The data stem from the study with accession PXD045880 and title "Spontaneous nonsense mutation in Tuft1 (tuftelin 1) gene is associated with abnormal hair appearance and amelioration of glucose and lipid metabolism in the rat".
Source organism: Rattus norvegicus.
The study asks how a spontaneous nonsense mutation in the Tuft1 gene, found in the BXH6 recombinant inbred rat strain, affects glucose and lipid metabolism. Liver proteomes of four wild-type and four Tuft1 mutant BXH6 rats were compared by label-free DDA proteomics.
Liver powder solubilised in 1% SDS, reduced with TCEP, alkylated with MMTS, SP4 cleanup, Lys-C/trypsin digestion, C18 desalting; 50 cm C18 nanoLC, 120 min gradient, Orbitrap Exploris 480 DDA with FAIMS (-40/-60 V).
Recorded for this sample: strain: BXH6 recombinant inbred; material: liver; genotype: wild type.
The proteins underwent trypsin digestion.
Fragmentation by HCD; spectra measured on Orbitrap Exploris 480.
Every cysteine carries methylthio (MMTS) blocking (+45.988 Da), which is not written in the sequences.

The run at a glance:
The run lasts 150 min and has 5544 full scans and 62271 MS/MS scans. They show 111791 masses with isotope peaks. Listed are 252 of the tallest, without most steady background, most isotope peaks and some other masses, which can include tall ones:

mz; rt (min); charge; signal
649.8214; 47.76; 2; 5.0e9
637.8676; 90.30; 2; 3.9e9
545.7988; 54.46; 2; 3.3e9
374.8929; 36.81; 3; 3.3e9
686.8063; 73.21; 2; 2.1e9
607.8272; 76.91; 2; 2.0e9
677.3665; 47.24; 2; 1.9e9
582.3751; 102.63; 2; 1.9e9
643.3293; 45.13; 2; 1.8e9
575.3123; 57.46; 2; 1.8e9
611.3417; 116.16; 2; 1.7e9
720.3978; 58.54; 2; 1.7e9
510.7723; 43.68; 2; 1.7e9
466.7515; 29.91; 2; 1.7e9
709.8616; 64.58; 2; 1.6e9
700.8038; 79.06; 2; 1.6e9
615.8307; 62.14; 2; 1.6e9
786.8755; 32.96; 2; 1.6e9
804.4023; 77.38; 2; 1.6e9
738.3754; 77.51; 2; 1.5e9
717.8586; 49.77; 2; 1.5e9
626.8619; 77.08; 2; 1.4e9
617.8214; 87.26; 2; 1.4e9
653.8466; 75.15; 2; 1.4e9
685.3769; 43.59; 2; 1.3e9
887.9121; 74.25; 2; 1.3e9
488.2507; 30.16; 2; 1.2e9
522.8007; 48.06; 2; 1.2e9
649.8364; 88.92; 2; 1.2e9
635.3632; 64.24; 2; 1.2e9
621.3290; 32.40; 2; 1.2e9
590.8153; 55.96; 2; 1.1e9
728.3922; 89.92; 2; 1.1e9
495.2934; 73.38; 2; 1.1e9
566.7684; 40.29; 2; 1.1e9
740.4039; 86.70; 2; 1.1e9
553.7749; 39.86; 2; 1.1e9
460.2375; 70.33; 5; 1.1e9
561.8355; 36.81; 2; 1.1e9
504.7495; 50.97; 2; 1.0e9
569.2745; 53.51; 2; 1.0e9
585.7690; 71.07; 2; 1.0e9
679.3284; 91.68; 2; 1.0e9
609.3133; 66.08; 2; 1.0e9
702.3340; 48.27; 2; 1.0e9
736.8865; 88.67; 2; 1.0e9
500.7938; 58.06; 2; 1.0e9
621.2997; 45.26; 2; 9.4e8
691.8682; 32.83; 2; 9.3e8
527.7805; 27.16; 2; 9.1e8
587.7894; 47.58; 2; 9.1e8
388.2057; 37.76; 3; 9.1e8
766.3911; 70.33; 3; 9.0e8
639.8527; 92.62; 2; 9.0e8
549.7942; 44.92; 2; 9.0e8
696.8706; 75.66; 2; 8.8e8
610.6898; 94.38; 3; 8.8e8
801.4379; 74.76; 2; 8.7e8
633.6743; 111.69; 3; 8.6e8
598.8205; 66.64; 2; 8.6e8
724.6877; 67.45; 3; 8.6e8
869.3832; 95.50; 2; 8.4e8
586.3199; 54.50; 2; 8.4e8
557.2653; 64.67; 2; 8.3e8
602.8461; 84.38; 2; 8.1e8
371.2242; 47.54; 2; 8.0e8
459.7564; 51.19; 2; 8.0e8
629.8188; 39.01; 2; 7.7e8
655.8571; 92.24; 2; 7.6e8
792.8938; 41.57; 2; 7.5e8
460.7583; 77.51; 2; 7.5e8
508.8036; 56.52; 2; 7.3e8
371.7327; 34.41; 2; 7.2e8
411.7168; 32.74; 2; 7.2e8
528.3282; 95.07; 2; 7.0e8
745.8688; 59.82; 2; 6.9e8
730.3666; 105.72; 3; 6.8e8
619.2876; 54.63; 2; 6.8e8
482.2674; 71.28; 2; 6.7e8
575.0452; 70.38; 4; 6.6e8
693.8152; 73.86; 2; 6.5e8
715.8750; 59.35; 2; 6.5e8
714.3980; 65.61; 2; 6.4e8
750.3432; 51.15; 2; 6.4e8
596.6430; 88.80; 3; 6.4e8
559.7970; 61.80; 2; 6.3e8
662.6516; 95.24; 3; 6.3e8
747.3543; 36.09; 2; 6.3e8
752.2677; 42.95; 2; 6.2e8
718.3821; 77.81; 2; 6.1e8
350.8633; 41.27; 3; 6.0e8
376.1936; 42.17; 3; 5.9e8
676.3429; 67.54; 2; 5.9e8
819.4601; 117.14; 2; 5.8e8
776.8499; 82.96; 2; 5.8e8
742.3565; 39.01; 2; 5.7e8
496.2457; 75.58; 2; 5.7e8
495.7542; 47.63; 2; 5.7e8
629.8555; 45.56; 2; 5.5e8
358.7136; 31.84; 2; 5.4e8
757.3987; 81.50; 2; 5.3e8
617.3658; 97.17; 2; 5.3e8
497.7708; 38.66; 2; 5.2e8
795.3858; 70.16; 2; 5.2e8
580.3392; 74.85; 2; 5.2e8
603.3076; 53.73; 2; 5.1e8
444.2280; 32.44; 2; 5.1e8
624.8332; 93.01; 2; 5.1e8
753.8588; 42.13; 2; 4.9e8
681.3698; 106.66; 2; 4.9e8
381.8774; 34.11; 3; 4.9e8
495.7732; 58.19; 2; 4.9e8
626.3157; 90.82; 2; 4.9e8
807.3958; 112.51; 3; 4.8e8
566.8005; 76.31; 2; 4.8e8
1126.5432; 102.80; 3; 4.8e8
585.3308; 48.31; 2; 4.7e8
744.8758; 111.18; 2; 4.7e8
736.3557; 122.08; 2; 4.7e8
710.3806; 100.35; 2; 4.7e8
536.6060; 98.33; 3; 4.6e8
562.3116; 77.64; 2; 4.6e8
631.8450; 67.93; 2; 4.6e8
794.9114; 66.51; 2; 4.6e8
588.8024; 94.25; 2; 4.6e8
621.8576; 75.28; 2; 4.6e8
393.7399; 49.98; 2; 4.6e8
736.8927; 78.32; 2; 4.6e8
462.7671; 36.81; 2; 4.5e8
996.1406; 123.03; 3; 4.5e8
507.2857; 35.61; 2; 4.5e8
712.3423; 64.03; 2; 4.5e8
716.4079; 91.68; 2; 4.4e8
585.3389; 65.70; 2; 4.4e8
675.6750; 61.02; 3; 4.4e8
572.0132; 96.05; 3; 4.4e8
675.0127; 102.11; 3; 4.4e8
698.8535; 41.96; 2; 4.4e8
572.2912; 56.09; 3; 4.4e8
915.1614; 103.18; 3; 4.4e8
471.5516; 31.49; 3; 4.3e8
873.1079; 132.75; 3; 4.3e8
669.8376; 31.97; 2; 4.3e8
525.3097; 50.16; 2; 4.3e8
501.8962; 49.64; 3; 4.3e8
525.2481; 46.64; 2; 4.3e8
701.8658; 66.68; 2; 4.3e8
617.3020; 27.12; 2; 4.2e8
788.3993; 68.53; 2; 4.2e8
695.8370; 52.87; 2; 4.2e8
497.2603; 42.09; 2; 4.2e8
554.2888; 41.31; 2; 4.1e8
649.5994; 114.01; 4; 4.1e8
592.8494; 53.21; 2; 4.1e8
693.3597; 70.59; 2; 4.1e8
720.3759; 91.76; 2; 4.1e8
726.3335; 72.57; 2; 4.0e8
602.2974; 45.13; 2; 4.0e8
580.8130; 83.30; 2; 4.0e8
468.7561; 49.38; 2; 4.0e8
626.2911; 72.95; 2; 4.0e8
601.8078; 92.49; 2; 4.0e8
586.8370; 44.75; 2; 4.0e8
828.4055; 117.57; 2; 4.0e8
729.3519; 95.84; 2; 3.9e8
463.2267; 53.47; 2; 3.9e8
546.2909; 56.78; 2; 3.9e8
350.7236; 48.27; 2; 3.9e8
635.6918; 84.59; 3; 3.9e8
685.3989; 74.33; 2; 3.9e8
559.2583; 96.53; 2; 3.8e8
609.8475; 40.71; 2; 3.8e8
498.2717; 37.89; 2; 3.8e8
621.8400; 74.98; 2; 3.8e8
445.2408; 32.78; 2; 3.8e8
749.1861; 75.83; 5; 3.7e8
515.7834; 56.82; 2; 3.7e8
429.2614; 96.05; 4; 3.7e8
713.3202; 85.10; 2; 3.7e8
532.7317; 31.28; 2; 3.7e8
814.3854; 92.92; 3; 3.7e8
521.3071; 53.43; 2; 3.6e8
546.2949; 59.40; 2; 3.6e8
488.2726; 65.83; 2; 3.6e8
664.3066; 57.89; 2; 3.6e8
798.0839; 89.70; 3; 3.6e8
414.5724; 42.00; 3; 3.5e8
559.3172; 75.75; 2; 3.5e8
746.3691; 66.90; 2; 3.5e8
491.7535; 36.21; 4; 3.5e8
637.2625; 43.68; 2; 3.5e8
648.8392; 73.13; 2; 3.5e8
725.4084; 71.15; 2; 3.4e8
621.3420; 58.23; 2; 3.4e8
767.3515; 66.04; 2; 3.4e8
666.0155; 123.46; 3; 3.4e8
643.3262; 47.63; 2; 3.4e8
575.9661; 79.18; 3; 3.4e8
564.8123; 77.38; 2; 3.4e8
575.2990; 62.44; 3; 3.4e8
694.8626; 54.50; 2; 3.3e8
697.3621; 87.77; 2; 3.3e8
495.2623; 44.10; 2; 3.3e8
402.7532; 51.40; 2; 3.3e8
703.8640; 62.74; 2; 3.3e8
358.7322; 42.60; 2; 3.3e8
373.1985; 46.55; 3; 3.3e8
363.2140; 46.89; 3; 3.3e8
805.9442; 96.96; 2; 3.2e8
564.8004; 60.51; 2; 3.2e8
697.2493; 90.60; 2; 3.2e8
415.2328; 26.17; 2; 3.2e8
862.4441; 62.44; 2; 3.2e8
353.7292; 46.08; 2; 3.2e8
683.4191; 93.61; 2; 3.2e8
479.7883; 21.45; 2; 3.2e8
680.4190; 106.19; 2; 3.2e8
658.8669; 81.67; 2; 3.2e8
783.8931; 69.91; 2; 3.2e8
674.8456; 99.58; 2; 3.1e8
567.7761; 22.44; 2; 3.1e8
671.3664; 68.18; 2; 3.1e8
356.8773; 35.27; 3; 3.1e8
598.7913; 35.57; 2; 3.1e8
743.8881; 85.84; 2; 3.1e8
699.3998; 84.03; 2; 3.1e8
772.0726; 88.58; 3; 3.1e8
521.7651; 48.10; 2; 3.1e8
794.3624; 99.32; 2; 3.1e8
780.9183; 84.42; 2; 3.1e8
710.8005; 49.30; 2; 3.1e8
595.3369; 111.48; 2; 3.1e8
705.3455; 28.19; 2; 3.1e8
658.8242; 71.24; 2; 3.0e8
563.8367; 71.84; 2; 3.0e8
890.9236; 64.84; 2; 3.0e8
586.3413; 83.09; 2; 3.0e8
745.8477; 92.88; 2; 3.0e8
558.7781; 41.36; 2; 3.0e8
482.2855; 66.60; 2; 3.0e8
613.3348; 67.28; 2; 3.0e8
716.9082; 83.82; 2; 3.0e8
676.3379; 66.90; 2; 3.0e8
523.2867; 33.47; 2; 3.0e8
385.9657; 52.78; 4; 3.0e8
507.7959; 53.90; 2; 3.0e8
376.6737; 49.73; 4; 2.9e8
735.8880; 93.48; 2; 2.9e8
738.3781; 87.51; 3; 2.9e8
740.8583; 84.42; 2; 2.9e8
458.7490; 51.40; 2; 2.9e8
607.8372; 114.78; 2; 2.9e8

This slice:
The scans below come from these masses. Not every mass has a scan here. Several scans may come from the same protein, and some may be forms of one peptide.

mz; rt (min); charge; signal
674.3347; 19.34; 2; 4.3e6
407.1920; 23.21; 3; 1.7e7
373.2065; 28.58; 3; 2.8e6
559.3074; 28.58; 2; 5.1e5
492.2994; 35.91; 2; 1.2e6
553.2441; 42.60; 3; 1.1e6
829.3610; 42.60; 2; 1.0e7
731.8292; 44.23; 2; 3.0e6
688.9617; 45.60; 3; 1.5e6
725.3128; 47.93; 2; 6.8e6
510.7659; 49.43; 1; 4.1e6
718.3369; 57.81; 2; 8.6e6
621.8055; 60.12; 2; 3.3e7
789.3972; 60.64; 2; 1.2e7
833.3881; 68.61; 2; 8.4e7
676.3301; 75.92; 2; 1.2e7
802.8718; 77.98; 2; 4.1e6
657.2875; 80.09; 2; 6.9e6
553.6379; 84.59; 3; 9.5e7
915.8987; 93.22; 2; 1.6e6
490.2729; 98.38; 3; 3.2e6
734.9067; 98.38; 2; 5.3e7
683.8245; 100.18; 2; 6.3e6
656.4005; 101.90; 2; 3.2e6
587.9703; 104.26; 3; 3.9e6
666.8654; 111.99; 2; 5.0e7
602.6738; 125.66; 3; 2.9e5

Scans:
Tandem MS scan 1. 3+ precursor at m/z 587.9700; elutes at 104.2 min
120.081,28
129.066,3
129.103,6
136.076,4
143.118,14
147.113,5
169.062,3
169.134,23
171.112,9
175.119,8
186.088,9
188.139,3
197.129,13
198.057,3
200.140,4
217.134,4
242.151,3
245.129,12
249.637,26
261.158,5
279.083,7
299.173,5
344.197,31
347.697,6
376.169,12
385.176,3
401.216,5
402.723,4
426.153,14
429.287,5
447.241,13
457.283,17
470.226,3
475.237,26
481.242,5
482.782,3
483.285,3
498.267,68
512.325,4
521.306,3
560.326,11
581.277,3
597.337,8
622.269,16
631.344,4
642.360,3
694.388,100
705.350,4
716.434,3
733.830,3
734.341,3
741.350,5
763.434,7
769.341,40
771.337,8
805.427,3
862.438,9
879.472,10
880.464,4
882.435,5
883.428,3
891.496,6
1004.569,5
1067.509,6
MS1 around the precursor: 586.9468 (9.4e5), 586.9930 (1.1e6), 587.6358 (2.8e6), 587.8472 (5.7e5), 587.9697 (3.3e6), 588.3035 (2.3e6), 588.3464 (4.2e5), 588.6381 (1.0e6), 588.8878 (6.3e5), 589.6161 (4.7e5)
Fragment matches: 175.119 -> y1; 401.216 -> y3; 498.267 -> y4; 249.637 -> y4²⁺; 597.337 -> y5; 299.173 -> y5²⁺; 694.388 -> y6; 347.697 -> y6²⁺; 879.472 -> y8; 279.083 -> b2; 426.153 -> b3; 622.269 -> b5; 769.341 -> b6; 882.435 -> b7; 1067.509 -> b9; 481.242 -> y4-NH3; 805.427 -> y7-NH3; 402.723 -> y7-H2O²⁺; 862.438 -> y8-NH3; 741.350 -> a6; 143.118 -> internal LG-CO; 169.134 -> internal PV-CO; 171.112 -> internal LG; 186.088 -> internal GQ; 197.129 -> internal PV; 217.134 -> internal FP-CO; 245.129 -> internal FP; 261.158 -> internal FL; 344.197 -> internal FPV; 376.169 -> internal MFP; 457.283 -> internal PVFL; 475.237 -> internal MFPV; 642.360 -> internal PVFLGQ; 120.081 -> F immonium
Best hit: M(+15.99)MFPVFLGQPVPPER isolated at M+1
Reliability: 0.90
Other candidates: none in contention
Protein: glutathione transferase (Gstt3, A0A8I6GKZ0)

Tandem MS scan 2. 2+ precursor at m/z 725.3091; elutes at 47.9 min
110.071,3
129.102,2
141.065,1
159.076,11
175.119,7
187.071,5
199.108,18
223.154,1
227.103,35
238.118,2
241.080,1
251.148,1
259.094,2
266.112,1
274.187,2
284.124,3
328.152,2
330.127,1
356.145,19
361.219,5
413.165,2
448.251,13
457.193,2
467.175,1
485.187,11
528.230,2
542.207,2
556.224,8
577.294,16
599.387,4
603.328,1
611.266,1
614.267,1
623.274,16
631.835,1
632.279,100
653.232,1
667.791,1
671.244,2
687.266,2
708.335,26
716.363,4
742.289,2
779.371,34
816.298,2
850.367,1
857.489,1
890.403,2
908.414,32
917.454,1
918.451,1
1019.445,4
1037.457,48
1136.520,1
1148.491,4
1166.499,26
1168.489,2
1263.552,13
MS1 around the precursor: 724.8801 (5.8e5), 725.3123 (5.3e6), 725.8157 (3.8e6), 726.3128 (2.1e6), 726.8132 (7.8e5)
Fragment matches: 175.119 -> y1; 274.187 -> y2; 361.219 -> y3; 448.251 -> y4; 577.294 -> y5; 708.335 -> y6; 779.371 -> y7; 908.414 -> y8; 1037.457 -> y9; 1166.499 -> y10; 1263.552 -> y11; 632.279 -> y11²⁺; 667.791 -> y12²⁺; 187.071 -> b2; 284.124 -> b3; 413.165 -> b4; 542.207 -> b5; 742.289 -> b7; 890.403 -> y8-H2O; 1019.445 -> y9-H2O; 1148.491 -> y10-H2O; 623.274 -> y11-H2O²⁺; 266.112 -> b3-H2O; 159.076 -> a2; 199.108 -> internal PE-CO; 227.103 -> internal PE; 241.080 -> internal EE-H2O; 259.094 -> internal EE; 330.127 -> internal EEA; 356.145 -> internal PEE; 485.187 -> internal PEEE; 556.224 -> internal PEEEA; 687.266 -> internal PEEEAM
Best hit: DAPEEEAMESSVR
Reliability: 0.99
Other candidates: none in contention
Protein: Polymeric immunoglobulin receptor (Pigr, P15083)

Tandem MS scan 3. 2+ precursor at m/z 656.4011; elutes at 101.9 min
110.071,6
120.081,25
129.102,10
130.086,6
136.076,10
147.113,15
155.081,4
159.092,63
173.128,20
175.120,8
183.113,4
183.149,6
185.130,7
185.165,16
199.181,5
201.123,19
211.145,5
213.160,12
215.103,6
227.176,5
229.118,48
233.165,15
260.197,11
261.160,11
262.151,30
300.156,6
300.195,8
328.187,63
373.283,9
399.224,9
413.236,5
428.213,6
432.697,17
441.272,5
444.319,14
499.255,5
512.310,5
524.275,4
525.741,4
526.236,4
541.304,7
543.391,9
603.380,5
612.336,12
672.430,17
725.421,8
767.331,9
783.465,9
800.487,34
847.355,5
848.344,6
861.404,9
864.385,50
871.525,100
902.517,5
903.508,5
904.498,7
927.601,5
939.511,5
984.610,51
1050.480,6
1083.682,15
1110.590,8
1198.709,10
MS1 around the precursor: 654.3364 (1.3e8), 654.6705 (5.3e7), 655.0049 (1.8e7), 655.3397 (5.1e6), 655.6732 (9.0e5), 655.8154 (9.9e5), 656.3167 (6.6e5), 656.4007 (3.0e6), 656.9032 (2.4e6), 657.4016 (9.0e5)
Fragment matches: 147.113 -> y1; 260.197 -> y2; 373.283 -> y3; 444.319 -> y4; 543.391 -> y5; 672.430 -> y6; 800.487 -> y7; 871.525 -> y8; 984.610 -> y9; 1083.682 -> y10; 1198.709 -> y11; 229.118 -> b2; 328.187 -> b3; 441.272 -> b4; 512.310 -> b5; 939.511 -> b9; 129.102 -> y1-H2O; 130.086 -> y1-NH3; 783.465 -> y7-NH3; 201.123 -> a2; 300.195 -> a3; 185.130 -> internal LA; 185.165 -> internal VL-CO; 199.181 -> internal LL-CO; 213.160 -> internal VL; 215.103 -> internal DV; 227.176 -> internal LL; 300.156 -> internal EVA; 399.224 -> internal DVLA; 428.213 -> internal AQEV
Best hit: LDVLAQEVALLK
Reliability: 0.99
Other candidates: none in contention
Protein: Ribosomal RNA-processing protein 42 (Exosc7, A0ABK0M8G9)
Probable co-eluting peptide: NDGVLLLQALTR (2+, m/z 656.89): 175.120 -> y1; 499.255 -> b5; 612.336 -> b6; 725.421 -> b7; 927.601 -> y8

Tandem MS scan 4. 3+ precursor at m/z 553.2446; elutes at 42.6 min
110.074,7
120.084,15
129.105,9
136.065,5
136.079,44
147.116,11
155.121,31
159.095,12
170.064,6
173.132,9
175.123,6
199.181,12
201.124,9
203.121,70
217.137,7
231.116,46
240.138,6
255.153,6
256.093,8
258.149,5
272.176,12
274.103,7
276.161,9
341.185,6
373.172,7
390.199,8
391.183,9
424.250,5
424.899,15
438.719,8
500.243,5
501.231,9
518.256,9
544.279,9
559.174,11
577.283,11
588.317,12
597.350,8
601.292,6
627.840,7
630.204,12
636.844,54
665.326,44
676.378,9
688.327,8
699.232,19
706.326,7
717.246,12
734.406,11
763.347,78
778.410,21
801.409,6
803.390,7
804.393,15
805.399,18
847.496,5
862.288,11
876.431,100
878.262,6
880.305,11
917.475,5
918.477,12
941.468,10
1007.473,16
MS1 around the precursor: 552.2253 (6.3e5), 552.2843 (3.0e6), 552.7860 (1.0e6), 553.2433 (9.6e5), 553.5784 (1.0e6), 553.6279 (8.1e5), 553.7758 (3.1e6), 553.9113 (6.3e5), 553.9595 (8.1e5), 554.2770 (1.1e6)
Fragment matches: 390.199 -> y3; 518.256 -> y4; 665.326 -> y5; 778.410 -> y6; 941.468 -> y7; 559.174 -> b5; 630.204 -> b6; 717.246 -> b7; 880.305 -> b8; 373.172 -> y3-NH3; 500.243 -> y4-H2O; 501.231 -> y4-NH3; 699.232 -> b7-H2O; 862.288 -> b8-H2O; 110.074 -> H immonium
Best hit: CHGSQASYLFQQDK
Reliability: 0.99
Other candidates: none in contention
Protein: Cysteine sulfinic acid decarboxylase (Csad, Q64611)
Probable co-eluting peptide: VMIGESVDEK (2+, m/z 553.78): 231.116 -> b2; 391.183 -> y3; 577.283 -> y5; 706.326 -> y6; 763.347 -> y7; 876.431 -> y8; 1007.473 -> y9

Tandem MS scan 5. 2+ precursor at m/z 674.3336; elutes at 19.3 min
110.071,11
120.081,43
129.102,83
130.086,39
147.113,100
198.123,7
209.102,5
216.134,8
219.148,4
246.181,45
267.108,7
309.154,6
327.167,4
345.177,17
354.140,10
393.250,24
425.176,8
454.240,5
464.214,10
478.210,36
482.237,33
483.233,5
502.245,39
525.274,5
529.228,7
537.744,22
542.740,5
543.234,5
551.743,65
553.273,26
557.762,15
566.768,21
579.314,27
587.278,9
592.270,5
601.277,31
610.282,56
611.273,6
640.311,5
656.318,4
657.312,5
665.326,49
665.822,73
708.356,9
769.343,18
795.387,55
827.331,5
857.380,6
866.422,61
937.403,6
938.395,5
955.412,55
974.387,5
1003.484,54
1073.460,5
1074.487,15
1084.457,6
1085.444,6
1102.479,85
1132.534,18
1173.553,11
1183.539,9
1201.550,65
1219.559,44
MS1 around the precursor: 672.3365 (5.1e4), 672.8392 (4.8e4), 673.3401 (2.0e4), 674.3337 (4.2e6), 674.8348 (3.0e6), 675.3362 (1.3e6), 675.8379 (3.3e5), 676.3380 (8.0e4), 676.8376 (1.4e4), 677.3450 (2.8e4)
Fragment matches: 147.113 -> y1; 246.181 -> y2; 393.250 -> y3; 579.314 -> y5; 708.356 -> y6; 795.387 -> y7; 866.422 -> y8; 1003.484 -> y9; 502.245 -> y9²⁺; 1132.534 -> y10; 566.768 -> y10²⁺; 1219.559 -> y11; 610.282 -> y11²⁺; 216.134 -> b2; 345.177 -> b3; 482.237 -> b4; 553.273 -> b5; 640.311 -> b6; 769.343 -> b7; 955.412 -> b9; 478.210 -> b9²⁺; 1102.479 -> b10; 551.743 -> b10²⁺; 1201.550 -> b11; 601.277 -> b11²⁺; 129.102 -> y1-H2O; 130.086 -> y1-NH3; 557.762 -> y10-H2O²⁺; 198.123 -> b2-H2O; 327.167 -> b3-H2O; 937.403 -> b9-H2O; 1085.444 -> b10-NH3; 542.740 -> b10-H2O²⁺; 543.234 -> b10-NH3²⁺; 1183.539 -> b11-H2O; 592.270 -> b11-H2O²⁺; 454.240 -> a4; 525.274 -> a5; 1074.487 -> a10; 1173.553 -> a11; 665.326 -> prec-H2O²⁺; 665.822 -> prec-NH3²⁺; 209.102 -> internal HA; 267.108 -> internal EH; 354.140 -> internal SEH; 425.176 -> internal SEHA; 110.071 -> H immonium; 120.081 -> F immonium
Best hit: KSEHASEGEFVK
Reliability: 0.99
Other candidates: none in contention
Protein: Basigin (Bsg, P26453)

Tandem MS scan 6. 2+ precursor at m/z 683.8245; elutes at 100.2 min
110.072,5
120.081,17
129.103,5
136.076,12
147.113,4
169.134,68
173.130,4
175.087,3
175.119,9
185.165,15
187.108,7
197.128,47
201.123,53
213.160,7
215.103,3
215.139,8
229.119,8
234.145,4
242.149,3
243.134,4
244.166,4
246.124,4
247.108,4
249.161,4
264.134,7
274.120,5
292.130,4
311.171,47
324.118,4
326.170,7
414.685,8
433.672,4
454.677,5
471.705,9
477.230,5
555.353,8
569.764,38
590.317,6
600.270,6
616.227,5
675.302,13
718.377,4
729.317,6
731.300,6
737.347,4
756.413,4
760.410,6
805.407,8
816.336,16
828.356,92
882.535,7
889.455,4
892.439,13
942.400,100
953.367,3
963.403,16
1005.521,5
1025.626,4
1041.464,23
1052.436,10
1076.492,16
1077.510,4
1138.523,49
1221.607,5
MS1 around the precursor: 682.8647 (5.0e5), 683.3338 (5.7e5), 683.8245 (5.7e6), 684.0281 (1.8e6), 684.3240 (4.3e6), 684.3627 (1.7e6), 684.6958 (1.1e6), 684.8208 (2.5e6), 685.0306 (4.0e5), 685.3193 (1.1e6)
Fragment matches: 175.119 -> y1; 600.270 -> y4; 731.300 -> y5; 828.356 -> y6; 414.685 -> y6²⁺; 942.400 -> y7; 471.705 -> y7²⁺; 1041.464 -> y8; 1138.523 -> y9; 569.764 -> y9²⁺; 229.119 -> b2; 326.170 -> b3; 201.123 -> a2; 675.302 -> prec-NH3²⁺; 169.134 -> internal PV-CO; 197.128 -> internal PV; 311.171 -> internal PVN; 136.076 -> Y immonium
Best hit: DIPVNPMCIYR
Reliability: 0.99
Other candidates: none in contention
Protein: Antithrombin-III (rCG_45963, A6ID68)

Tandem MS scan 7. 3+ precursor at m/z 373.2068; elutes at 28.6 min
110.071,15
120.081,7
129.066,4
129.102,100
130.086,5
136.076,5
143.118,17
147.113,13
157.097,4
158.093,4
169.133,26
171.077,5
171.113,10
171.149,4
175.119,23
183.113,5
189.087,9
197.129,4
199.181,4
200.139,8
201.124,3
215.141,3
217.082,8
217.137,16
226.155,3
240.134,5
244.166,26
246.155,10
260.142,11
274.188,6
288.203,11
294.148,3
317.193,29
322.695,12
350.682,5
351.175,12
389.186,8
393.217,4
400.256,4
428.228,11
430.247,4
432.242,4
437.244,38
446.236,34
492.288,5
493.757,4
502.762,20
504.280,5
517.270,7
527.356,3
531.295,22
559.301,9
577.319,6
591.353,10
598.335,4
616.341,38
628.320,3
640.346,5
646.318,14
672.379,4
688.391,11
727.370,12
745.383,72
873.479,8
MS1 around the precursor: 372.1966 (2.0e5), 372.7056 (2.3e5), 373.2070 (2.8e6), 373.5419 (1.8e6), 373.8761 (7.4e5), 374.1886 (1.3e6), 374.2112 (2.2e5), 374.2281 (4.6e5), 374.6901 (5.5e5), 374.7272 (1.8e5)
Fragment matches: 175.119 -> y1; 246.155 -> y2; 317.193 -> y3; 446.236 -> y4; 616.341 -> y6; 745.383 -> y7; 873.479 -> y8; 437.244 -> y8²⁺; 502.762 -> y9²⁺; 672.379 -> b6; 158.093 -> y1-NH3; 428.228 -> y4-H2O; 598.335 -> y6-H2O; 727.370 -> y7-H2O; 493.757 -> y9-H2O²⁺; 217.137 -> a2; 559.301 -> prec²⁺; 143.118 -> internal GL-CO; 171.113 -> internal GL; 260.142 -> internal MK; 389.186 -> internal MKE
Best hit: LMKEGLEAAR
Reliability: 0.99
Other candidates: none in contention
Protein: Betaine--homocysteine S-methyltransferase 1 (Bhmt, O09171)

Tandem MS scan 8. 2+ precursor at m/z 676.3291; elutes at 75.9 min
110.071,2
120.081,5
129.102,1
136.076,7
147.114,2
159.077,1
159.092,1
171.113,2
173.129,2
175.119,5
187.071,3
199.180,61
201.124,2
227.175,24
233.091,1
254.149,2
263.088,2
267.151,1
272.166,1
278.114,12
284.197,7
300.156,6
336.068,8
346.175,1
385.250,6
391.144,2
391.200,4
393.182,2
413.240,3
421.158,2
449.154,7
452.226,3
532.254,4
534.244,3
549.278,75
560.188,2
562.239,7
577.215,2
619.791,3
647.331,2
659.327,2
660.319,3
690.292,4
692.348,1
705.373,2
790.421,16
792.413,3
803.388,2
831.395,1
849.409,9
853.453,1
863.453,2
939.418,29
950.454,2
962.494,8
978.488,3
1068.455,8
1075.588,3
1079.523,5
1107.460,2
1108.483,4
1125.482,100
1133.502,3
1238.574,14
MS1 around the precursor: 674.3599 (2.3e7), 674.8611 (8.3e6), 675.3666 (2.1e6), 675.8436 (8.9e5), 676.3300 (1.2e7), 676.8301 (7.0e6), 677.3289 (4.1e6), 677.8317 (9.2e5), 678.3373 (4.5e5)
Fragment matches: 175.119 -> y1; 452.226 -> y4; 549.278 -> y5; 790.421 -> y7; 939.418 -> y8; 1068.455 -> y9; 1125.482 -> y10; 1238.574 -> y11; 619.791 -> y11²⁺; 227.175 -> b2; 284.197 -> b3; 413.240 -> b4; 562.239 -> b5; 532.254 -> y5-NH3; 199.180 -> a2; 534.244 -> a5; 159.077 -> internal GE-CO; 171.113 -> internal LG; 187.071 -> internal GE; 263.088 -> internal CL; 278.114 -> internal GGY; 300.156 -> internal LGE; 336.068 -> internal GEC; 391.144 -> internal CLQ; 449.154 -> internal LGEC; 136.076 -> Y immonium
Best hit: ILGECLQPGGYR
Reliability: 0.99
Other candidates: none in contention
Protein: Squalene monooxygenase (Sqle, P52020)

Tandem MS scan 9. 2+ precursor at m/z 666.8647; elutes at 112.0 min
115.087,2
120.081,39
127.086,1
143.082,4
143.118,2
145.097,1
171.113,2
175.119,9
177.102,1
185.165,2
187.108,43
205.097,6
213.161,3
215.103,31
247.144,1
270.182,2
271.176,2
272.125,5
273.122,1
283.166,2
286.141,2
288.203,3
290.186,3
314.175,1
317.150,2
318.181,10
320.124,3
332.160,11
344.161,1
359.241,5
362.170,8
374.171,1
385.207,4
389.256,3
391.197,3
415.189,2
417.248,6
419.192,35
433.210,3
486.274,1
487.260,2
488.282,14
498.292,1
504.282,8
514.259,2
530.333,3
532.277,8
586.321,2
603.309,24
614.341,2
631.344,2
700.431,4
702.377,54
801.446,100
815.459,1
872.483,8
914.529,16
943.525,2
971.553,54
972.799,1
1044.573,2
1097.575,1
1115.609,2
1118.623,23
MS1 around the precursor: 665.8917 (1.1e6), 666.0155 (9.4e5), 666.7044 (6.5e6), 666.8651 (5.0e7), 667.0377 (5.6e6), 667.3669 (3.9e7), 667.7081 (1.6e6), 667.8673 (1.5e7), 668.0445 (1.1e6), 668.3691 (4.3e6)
Fragment matches: 175.119 -> y1; 288.203 -> y2; 359.241 -> y3; 488.282 -> y4; 603.309 -> y5; 702.377 -> y6; 801.446 -> y7; 914.529 -> y8; 971.553 -> y9; 1118.623 -> y10; 215.103 -> b2; 362.170 -> b3; 419.192 -> b4; 532.277 -> b5; 631.344 -> b6; 271.176 -> y2-NH3; 344.161 -> b3-H2O; 187.108 -> a2; 391.197 -> a4; 504.282 -> a5; 143.118 -> internal GI-CO; 171.113 -> internal GI; 177.102 -> internal FG-CO; 185.165 -> internal IV-CO; 205.097 -> internal FG; 213.161 -> internal IV; 247.144 -> internal VF; 270.182 -> internal GIV; 318.181 -> internal FGI; 417.248 -> internal VFGI; 120.081 -> F immonium
Best hit: DVFGIVVDEAIR
Reliability: 0.99
Other candidates: none in contention
Protein: Cysteine sulfinic acid decarboxylase (Csad, Q64611)

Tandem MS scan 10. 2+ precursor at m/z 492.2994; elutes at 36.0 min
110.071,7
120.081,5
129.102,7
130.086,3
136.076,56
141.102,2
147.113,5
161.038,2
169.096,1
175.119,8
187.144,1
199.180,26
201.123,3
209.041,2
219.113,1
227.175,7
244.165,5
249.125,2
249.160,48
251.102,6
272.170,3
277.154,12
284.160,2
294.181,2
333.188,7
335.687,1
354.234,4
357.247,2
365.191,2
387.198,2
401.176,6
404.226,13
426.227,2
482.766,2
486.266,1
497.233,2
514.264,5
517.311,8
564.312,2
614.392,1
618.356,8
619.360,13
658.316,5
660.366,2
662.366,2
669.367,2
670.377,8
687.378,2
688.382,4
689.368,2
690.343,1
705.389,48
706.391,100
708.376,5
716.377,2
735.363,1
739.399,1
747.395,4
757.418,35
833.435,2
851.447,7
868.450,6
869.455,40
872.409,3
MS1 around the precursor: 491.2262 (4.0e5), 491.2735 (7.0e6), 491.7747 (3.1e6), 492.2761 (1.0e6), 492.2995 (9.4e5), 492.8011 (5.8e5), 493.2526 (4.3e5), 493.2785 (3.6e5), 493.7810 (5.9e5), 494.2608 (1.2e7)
Fragment matches: 147.113 -> y1; 244.165 -> y2; 357.247 -> y3; 757.418 -> y7; 227.175 -> b2; 129.102 -> y1-H2O; 130.086 -> y1-NH3; 199.180 -> a2
Best hit: IISGQQLPK
Reliability: 0.98
Other candidates: none in contention
Protein: Phosphoinositide phospholipase C (Plch2, A0A8I6GE85)

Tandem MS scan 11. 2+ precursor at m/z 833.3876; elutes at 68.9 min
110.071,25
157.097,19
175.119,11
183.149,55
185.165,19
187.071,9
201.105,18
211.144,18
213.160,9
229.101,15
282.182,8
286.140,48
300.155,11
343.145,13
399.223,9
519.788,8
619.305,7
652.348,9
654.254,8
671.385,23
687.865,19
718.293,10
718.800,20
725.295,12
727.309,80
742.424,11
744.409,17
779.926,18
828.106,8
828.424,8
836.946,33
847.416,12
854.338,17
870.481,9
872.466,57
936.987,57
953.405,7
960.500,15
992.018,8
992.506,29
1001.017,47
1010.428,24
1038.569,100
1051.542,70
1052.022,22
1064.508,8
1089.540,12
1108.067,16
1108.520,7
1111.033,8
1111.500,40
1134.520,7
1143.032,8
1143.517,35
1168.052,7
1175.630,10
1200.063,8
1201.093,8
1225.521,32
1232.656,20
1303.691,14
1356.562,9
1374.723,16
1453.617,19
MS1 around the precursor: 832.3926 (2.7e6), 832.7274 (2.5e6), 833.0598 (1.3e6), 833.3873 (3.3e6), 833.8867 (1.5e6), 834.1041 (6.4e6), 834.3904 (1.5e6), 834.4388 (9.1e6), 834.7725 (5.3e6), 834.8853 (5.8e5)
Fragment matches: 654.254 -> y6; 725.295 -> y7; 854.338 -> y8; 953.405 -> y9; 1010.428 -> y10; 1225.521 -> y12; 1356.562 -> y13; 1453.617 -> y14; 727.309 -> y14²⁺; 213.160 -> b2; 718.800 -> y14-NH3²⁺; 185.165 -> a2; 286.140 -> internal GVE; 300.155 -> internal VEA; 343.145 -> internal PMN
Best hit: VLPMNTGVEAGETACK
Reliability: 0.99
Other candidates: none in contention
Protein: Ornithine aminotransferase, mitochondrial (Oat, P04182)

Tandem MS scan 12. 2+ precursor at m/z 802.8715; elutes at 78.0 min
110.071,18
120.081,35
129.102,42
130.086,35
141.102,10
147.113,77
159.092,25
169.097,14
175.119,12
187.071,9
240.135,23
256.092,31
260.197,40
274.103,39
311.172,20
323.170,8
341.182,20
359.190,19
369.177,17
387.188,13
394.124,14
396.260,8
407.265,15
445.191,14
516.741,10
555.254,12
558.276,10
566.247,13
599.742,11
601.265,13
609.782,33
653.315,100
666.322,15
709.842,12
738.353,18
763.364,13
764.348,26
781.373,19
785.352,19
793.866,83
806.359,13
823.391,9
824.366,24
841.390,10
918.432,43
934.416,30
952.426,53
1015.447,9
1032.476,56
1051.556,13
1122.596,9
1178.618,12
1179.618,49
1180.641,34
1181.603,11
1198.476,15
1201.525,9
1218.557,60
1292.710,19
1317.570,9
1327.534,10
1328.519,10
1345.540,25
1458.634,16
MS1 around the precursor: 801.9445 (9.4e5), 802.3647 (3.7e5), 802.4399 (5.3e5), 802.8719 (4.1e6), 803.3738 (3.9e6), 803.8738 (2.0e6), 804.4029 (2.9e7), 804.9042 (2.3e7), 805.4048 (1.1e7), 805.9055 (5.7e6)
Fragment matches: 147.113 -> y1; 260.197 -> y2; 407.265 -> y3; 653.315 -> y5; 781.373 -> y6; 918.432 -> y7; 1032.476 -> y8; 516.741 -> y8²⁺; 1218.557 -> y9; 609.782 -> y9²⁺; 666.322 -> y10²⁺; 709.842 -> y11²⁺; 738.353 -> y12²⁺; 187.071 -> b2; 274.103 -> b3; 387.188 -> b4; 824.366 -> b7; 952.426 -> b8; 1198.476 -> b10; 599.742 -> b10²⁺; 1345.540 -> b11; 1458.634 -> b12; 129.102 -> y1-H2O; 130.086 -> y1-NH3; 764.348 -> y6-NH3; 1015.447 -> y8-NH3; 1201.525 -> y9-NH3; 601.265 -> y9-NH3²⁺; 256.092 -> b3-H2O; 369.177 -> b4-H2O; 555.254 -> b5-H2O; 806.359 -> b7-H2O; 934.416 -> b8-H2O; 1327.534 -> b11-H2O; 1328.519 -> b11-NH3; 359.190 -> a4; 793.866 -> prec-H2O²⁺; 394.124 -> internal PCF; 566.247 -> internal WNHQ; 110.071 -> H immonium; 120.081 -> F immonium; 159.092 -> W immonium
Best hit: EGSIWNHQPCFLK
Reliability: 0.99
Other candidates: none in contention
Protein: Lman2 protein (Lman2, B0BNG3)

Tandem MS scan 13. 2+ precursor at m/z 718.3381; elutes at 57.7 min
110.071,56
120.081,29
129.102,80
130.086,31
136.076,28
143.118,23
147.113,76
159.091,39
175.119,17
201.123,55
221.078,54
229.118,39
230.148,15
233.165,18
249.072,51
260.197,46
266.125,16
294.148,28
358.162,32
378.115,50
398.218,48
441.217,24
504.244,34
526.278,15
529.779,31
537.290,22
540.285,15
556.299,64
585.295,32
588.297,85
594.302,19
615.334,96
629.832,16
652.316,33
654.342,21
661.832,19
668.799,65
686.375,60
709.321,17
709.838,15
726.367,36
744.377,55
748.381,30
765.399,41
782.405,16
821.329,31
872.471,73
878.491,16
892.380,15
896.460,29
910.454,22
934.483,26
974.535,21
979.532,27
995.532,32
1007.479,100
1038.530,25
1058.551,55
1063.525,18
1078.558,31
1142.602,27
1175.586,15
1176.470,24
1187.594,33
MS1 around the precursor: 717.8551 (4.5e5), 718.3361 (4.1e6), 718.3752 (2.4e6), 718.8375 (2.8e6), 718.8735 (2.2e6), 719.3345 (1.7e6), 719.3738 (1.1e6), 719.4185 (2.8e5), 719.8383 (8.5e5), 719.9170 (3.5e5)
Fragment matches: 147.113 -> y1; 260.197 -> y2; 615.334 -> y5; 744.377 -> y6; 872.471 -> y7; 1058.551 -> y8; 529.779 -> y8²⁺; 1187.594 -> y9; 594.302 -> y9²⁺; 668.799 -> y10²⁺; 249.072 -> b2; 378.115 -> b3; 821.329 -> b6; 1176.470 -> b9; 129.102 -> y1-H2O; 130.086 -> y1-NH3; 726.367 -> y6-H2O; 585.295 -> y9-H2O²⁺; 221.078 -> a2; 709.321 -> prec-H2O²⁺; 159.091 -> W immonium
Best hit: VCEWKEPEELK
Reliability: 0.99
Other candidates: none in contention
Protein: Cysteine sulfinic acid decarboxylase (Csad, Q64611)
Probable co-eluting peptide: IFHQQLEVFM(+15.99)K (2+, m/z 718.38): 294.148 -> y2; 398.218 -> b3; 441.217 -> y3; 526.278 -> b4; 540.285 -> y4; 896.460 -> b7; 995.532 -> b8; 1038.530 -> y8; 1142.602 -> b9; 1175.586 -> y9

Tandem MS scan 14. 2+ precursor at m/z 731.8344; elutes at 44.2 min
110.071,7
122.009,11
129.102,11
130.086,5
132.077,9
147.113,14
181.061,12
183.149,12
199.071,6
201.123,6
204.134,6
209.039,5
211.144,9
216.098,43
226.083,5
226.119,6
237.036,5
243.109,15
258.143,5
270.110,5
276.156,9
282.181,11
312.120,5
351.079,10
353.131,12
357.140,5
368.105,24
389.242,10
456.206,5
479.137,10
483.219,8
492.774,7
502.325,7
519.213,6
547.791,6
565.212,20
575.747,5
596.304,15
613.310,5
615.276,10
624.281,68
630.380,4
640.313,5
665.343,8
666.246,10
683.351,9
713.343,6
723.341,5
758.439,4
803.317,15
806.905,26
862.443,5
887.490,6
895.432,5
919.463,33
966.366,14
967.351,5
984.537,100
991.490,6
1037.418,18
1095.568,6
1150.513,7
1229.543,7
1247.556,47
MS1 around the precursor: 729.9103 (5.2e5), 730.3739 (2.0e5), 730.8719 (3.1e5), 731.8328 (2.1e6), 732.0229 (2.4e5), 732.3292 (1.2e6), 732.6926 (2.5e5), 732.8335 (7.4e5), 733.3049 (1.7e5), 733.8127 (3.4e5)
Fragment matches: 147.113 -> y1; 204.134 -> y2; 353.131 -> y3; 565.212 -> y5; 803.317 -> y7; 1037.418 -> y9; 519.213 -> y9²⁺; 1247.556 -> y11; 624.281 -> y11²⁺; 216.098 -> b2; 129.102 -> y1-H2O; 130.086 -> y1-NH3; 1229.543 -> y11-H2O; 615.276 -> y11-H2O²⁺; 199.071 -> b2-NH3; 282.181 -> internal PLA; 683.351 -> internal PLAYHT; 110.071 -> H immonium
Best hit: SQPLAYHTPDCGK
Reliability: 0.90
Other candidates: none in contention
Protein: a variant or close relative of Betaine--homocysteine S-methyltransferase 1 (Bhmt, O09171)

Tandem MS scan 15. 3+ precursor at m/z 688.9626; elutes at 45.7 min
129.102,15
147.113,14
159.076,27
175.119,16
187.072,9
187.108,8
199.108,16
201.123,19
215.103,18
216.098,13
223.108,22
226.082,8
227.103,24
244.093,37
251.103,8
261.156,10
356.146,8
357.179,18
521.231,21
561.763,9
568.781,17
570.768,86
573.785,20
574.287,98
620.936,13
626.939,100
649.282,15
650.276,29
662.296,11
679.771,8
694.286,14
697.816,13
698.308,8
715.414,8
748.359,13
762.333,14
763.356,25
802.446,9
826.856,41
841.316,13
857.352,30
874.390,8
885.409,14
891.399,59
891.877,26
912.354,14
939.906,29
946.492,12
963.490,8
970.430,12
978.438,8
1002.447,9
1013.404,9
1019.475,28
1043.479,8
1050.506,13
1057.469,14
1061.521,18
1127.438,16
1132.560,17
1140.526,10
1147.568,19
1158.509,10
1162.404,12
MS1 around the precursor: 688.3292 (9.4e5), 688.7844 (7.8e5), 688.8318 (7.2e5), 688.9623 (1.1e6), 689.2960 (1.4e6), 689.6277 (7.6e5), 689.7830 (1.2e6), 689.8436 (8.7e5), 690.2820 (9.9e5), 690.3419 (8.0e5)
Fragment matches: 147.113 -> y1; 261.156 -> y2; 662.296 -> y11²⁺; 697.816 -> y12²⁺; 762.333 -> y13²⁺; 826.856 -> y14²⁺; 939.906 -> y16²⁺; 626.939 -> y16³⁺; 187.072 -> b2; 129.102 -> y1-H2O; 159.076 -> a2
Best hit: DAPEEEAMESSVREDENK
Reliability: 0.90
Other candidates: none in contention
Protein: Polymeric immunoglobulin receptor (Pigr, P15083)
Probable co-eluting peptide: ACTSLYSEEDSK (2+, m/z 689.78): 694.286 -> y6; 857.352 -> y7; 970.430 -> y8; 1057.469 -> y9; 1158.509 -> y10

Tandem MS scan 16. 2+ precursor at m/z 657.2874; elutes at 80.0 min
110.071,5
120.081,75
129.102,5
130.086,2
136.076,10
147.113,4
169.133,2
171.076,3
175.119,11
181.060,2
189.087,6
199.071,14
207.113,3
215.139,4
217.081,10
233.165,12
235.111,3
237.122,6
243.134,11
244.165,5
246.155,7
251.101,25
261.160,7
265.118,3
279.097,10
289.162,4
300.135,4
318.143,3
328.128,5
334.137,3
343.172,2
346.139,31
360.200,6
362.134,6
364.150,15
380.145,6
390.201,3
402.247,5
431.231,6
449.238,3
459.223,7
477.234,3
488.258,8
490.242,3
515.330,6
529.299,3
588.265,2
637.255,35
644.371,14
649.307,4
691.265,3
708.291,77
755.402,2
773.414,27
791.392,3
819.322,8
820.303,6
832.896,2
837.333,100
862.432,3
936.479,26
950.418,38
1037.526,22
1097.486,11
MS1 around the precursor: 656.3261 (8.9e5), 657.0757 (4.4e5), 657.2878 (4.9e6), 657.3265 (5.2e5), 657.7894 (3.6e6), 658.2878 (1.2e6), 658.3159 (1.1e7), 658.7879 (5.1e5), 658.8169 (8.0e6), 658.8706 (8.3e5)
Fragment matches: 175.119 -> y1; 246.155 -> y2; 360.200 -> y3; 488.258 -> y4; 637.255 -> y5; 708.291 -> y6; 837.333 -> y7; 950.418 -> y8; 1097.486 -> y9; 217.081 -> b2; 364.150 -> b3; 477.234 -> b4; 343.172 -> y3-NH3; 691.265 -> y6-NH3; 819.322 -> y7-H2O; 820.303 -> y7-NH3; 199.071 -> b2-H2O; 346.139 -> b3-H2O; 459.223 -> b4-H2O; 588.265 -> b5-H2O; 189.087 -> a2; 449.238 -> a4; 215.139 -> internal LE-CO; 233.165 -> internal FL-CO; 243.134 -> internal LE; 261.160 -> internal FL; 390.201 -> internal FLE; 120.081 -> F immonium
Best hit: ESFLEACQNAR
Reliability: 0.99
Other candidates: none in contention
Protein: Squalene monooxygenase (Sqle, P52020)

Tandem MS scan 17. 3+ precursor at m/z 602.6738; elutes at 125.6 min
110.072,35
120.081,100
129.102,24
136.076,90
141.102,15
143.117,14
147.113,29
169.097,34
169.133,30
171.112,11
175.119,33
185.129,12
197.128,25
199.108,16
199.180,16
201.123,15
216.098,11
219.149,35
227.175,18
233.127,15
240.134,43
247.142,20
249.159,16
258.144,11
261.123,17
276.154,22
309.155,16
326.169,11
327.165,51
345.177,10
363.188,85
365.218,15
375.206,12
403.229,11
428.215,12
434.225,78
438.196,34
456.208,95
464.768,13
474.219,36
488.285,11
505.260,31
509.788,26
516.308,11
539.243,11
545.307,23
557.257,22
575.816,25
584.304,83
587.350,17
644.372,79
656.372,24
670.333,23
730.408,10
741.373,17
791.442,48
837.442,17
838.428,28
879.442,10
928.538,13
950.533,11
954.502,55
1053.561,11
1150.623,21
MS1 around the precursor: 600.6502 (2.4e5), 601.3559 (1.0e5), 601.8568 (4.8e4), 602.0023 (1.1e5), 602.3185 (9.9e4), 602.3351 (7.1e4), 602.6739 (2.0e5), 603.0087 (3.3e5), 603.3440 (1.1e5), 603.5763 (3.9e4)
Fragment matches: 175.119 -> y1; 403.229 -> y3; 516.308 -> y4; 587.350 -> y5; 644.372 -> y6; 791.442 -> y7; 954.502 -> y8; 1053.561 -> y9; 1150.623 -> y10; 575.816 -> y10²⁺; 247.142 -> b2; 375.206 -> b4; 488.285 -> b5; 656.372 -> b7; 219.149 -> a2; 365.218 -> internal PAPV; 120.081 -> F immonium; 136.076 -> Y immonium
Best hit: VFAGIPAPVYFGALIDR
Reliability: 0.99
Other candidates: none in contention
Protein: Solute carrier organic anion transporter family member 1A1 (Slco1a1, P46720)

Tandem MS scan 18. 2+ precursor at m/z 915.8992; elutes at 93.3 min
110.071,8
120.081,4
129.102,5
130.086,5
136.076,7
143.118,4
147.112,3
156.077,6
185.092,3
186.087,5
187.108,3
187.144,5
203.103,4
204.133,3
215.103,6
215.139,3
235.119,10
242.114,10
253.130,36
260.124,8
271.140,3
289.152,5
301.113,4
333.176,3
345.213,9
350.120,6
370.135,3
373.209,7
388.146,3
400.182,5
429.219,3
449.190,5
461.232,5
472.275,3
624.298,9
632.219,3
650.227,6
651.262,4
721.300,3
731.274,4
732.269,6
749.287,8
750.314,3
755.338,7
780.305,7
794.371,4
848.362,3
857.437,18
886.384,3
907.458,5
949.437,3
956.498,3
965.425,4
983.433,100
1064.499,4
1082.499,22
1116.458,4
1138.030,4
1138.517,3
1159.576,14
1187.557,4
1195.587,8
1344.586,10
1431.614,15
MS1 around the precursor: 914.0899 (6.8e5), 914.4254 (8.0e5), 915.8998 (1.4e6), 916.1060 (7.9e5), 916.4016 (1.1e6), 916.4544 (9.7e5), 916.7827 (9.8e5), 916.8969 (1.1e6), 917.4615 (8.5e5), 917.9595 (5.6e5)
Fragment matches: 147.112 -> y1; 204.133 -> y2; 333.176 -> y3; 461.232 -> y4; 624.298 -> y5; 755.338 -> y6; 886.384 -> y7; 983.433 -> y8; 1082.499 -> y9; 1195.587 -> y10; 1344.586 -> y11; 1431.614 -> y12; 215.103 -> b2; 400.182 -> b4; 749.287 -> b7; 848.362 -> b8; 129.102 -> y1-H2O; 130.086 -> y1-NH3; 965.425 -> y8-H2O; 1064.499 -> y9-H2O; 732.269 -> b7-NH3; 187.108 -> a2; 721.300 -> a7; 186.087 -> internal GQ; 301.113 -> internal DGQ; 350.120 -> internal SCL; 388.146 -> internal DGQS; 449.190 -> internal SCLV; 651.262 -> internal PMMYQ; 780.305 -> internal PMMYQE; 136.076 -> Y immonium
Best hit: VDGQSCLVPMMYQEGK
Reliability: 0.99
Other candidates: none in contention
Protein: Antithrombin-III (rCG_45963, A6ID68)

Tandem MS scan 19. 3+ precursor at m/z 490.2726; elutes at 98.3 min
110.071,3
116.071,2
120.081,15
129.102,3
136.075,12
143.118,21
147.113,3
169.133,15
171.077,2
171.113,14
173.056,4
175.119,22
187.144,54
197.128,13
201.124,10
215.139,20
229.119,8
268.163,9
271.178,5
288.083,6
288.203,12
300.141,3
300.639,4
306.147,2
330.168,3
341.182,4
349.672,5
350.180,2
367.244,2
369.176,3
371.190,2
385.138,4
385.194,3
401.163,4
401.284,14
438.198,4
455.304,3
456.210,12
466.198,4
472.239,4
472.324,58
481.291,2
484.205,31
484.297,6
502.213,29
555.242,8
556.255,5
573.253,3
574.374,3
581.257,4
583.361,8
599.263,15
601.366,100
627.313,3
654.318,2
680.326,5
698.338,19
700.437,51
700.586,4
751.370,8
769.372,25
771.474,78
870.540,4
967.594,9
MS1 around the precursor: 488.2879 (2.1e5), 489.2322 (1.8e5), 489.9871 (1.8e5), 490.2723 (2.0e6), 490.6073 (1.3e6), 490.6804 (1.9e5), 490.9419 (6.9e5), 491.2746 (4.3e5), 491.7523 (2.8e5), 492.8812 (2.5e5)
Fragment matches: 175.119 -> y1; 288.203 -> y2; 401.284 -> y3; 472.324 -> y4; 601.366 -> y5; 700.437 -> y6; 771.474 -> y7; 870.540 -> y8; 967.594 -> y9; 484.297 -> y9²⁺; 215.139 -> b2; 330.168 -> b3; 502.213 -> b5; 599.263 -> b6; 698.338 -> b7; 769.372 -> b8; 271.178 -> y2-NH3; 583.361 -> y5-H2O; 197.128 -> b2-H2O; 369.176 -> b4-H2O; 484.205 -> b5-H2O; 581.257 -> b6-H2O; 680.326 -> b7-H2O; 751.370 -> b8-H2O; 187.144 -> a2; 143.118 -> internal VA-CO; 171.113 -> internal VA; 173.056 -> internal DG; 201.124 -> internal LD-CO; 229.119 -> internal LD; 268.163 -> internal PVA; 288.083 -> internal DGD; 371.190 -> internal AVEA; 385.138 -> internal DGDP; 401.163 -> internal LDGD
Best hit: TLDGDPVAVEALLR
Reliability: 0.99
Other candidates: none in contention
Protein: Cysteine sulfinic acid decarboxylase (Csad, Q64611)

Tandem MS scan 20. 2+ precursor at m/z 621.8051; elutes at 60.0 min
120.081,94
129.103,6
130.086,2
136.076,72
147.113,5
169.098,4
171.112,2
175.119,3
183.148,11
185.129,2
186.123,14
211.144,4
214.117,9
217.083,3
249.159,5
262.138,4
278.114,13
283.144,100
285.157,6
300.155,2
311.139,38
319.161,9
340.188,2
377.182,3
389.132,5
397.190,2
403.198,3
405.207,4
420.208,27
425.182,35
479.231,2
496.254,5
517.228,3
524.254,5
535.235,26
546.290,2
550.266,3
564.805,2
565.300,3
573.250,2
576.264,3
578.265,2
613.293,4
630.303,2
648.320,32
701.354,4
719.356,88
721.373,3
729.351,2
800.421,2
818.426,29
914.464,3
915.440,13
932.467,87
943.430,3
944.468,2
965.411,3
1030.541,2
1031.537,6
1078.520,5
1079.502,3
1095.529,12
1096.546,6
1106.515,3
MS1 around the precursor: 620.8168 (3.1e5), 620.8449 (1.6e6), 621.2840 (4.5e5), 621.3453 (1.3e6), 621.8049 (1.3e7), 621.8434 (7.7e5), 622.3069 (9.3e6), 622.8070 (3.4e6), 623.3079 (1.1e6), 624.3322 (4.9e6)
Fragment matches: 147.113 -> y1; 262.138 -> y2; 319.161 -> y3; 420.208 -> y4; 535.235 -> y5; 648.320 -> y6; 719.356 -> y7; 818.426 -> y8; 932.467 -> y9; 1095.529 -> y10; 311.139 -> b2; 425.182 -> b3; 524.254 -> b4; 129.103 -> y1-H2O; 130.086 -> y1-NH3; 517.228 -> y5-H2O; 630.303 -> y6-H2O; 800.421 -> y8-H2O; 914.464 -> y9-H2O; 915.440 -> y9-NH3; 578.265 -> b5-NH3; 283.144 -> a2; 397.190 -> a3; 496.254 -> a4; 613.293 -> prec-NH3²⁺; 171.112 -> internal VA; 185.129 -> internal AL; 186.123 -> internal NV-CO; 214.117 -> internal NV; 217.083 -> internal DT; 278.114 -> internal YN; 285.157 -> internal NVA; 300.155 -> internal ALD; 377.182 -> internal YNV; 389.132 -> internal DTGD; 120.081 -> F immonium; 136.076 -> Y immonium
Best hit: FYNVALDTGDK
Reliability: 0.99
Other candidates: none in contention
Protein: Cysteine sulfinic acid decarboxylase (Csad, Q64611)

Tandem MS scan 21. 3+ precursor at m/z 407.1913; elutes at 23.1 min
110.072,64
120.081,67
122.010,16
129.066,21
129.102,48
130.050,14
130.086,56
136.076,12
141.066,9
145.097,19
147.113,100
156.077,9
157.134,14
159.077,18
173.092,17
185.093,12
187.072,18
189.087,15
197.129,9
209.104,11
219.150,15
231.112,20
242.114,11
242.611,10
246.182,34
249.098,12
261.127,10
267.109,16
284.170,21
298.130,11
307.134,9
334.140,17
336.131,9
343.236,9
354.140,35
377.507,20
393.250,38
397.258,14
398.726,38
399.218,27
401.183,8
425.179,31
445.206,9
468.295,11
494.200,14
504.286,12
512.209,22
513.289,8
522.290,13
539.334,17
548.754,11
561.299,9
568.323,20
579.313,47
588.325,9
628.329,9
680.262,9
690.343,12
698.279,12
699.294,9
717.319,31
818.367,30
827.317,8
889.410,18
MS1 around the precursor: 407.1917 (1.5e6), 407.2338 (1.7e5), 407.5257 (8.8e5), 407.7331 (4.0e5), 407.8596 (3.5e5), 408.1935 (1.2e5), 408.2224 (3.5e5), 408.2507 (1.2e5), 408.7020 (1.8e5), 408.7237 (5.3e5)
Relative to scan 5, the neutral mass is about 128.10 Da lighter. The peaks in common include that scan's y1, y2, y3 and y5. Moved by the same mass: scan 5's b4 to 354.140 (b3 here), b5 to 425.179 (b4 here), b6 to 512.209 (b5 here), b9 to 827.317 (b8 here).
Fragment matches: 147.113 -> y1; 246.182 -> y2; 393.250 -> y3; 197.129 -> y3²⁺; 522.290 -> y4; 579.313 -> y5; 354.140 -> b3; 425.179 -> b4; 512.209 -> b5; 698.279 -> b7; 827.317 -> b8; 129.102 -> y1-H2O; 130.086 -> y1-NH3; 504.286 -> y4-H2O; 561.299 -> y5-H2O; 690.343 -> y6-H2O; 336.131 -> b3-H2O; 494.200 -> b5-H2O; 680.262 -> b7-H2O; 189.087 -> a2; 401.183 -> prec-H2O³⁺; 141.066 -> internal AS-H2O; 159.077 -> internal AS; 187.072 -> internal EG; 209.104 -> internal HA; 249.098 -> internal EH-H2O; 267.109 -> internal EH; 334.140 -> internal GEF; 110.072 -> H immonium; 120.081 -> F immonium
Best hit: SEHASEGEFVK
Reliability: 0.99
Other candidates: none in contention
Protein: Basigin (Bsg, P26453)

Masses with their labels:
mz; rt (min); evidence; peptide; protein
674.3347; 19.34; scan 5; KSEHASEGEFVK; Bsg
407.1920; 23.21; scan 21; SEHASEGEFVK; Bsg
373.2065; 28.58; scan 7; LMKEGLEAAR; Bhmt
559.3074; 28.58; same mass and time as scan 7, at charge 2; LMKEGLEAAR; Bhmt
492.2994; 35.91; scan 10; IISGQQLPK; Plch2
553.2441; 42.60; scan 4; CHGSQASYLFQQDK; Csad
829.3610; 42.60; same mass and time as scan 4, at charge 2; CHGSQASYLFQQDK; Csad
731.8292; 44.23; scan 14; SQPLAYHTPDCGK; a variant or close relative of Bhmt
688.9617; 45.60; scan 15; DAPEEEAMESSVREDENK; Pigr
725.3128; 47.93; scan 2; DAPEEEAMESSVR; Pigr
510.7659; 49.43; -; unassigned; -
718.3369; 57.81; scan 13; VCEWKEPEELK; Csad
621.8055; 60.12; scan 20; FYNVALDTGDK; Csad
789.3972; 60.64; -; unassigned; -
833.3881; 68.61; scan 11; VLPMNTGVEAGETACK; Oat
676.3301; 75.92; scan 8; ILGECLQPGGYR; Sqle
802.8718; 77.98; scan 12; EGSIWNHQPCFLK; Lman2
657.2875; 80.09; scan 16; ESFLEACQNAR; Sqle
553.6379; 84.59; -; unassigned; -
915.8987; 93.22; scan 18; VDGQSCLVPMMYQEGK; Antithrombin-III (A6ID68)
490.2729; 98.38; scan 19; TLDGDPVAVEALLR; Csad
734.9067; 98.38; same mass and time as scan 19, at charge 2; TLDGDPVAVEALLR; Csad
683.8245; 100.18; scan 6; DIPVNPMCIYR; Antithrombin-III (A6ID68)
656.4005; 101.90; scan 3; LDVLAQEVALLK; Exosc7
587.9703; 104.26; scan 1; M(+15.99)MFPVFLGQPVPPER isolated at M+1; Gstt3
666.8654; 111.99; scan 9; DVFGIVVDEAIR; Csad
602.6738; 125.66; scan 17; VFAGIPAPVYFGALIDR; Slco1a1

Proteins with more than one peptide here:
- Scans 2 and 15: 2 peptides of Polymeric immunoglobulin receptor (Pigr, P15083). These scans cover residues 585-602 of its 769 residues.
- Scans 4, 9, 13, 19 and 20: 5 peptides of Cysteine sulfinic acid decarboxylase (Csad, Q64611). These scans cover residues 9-34, 43-53 and 328-352 of its 493 residues.
- Scans 5 and 21: 2 peptides of Basigin (Bsg, P26453). These scans cover residues 228-239 of its 388 residues.
- Scans 6 and 18: 2 peptides of Antithrombin-III (rCG_45963, A6ID68). These scans cover residues 15-25 and 243-258 of its 433 residues.
- Scans 7 and 14: 2 peptides of Betaine--homocysteine S-methyltransferase 1 (Bhmt, O09171) or of its close relatives.
- Scans 8 and 16: 2 peptides of Squalene monooxygenase (Sqle, P52020). These scans cover residues 161-172 and 373-383 of its 573 residues.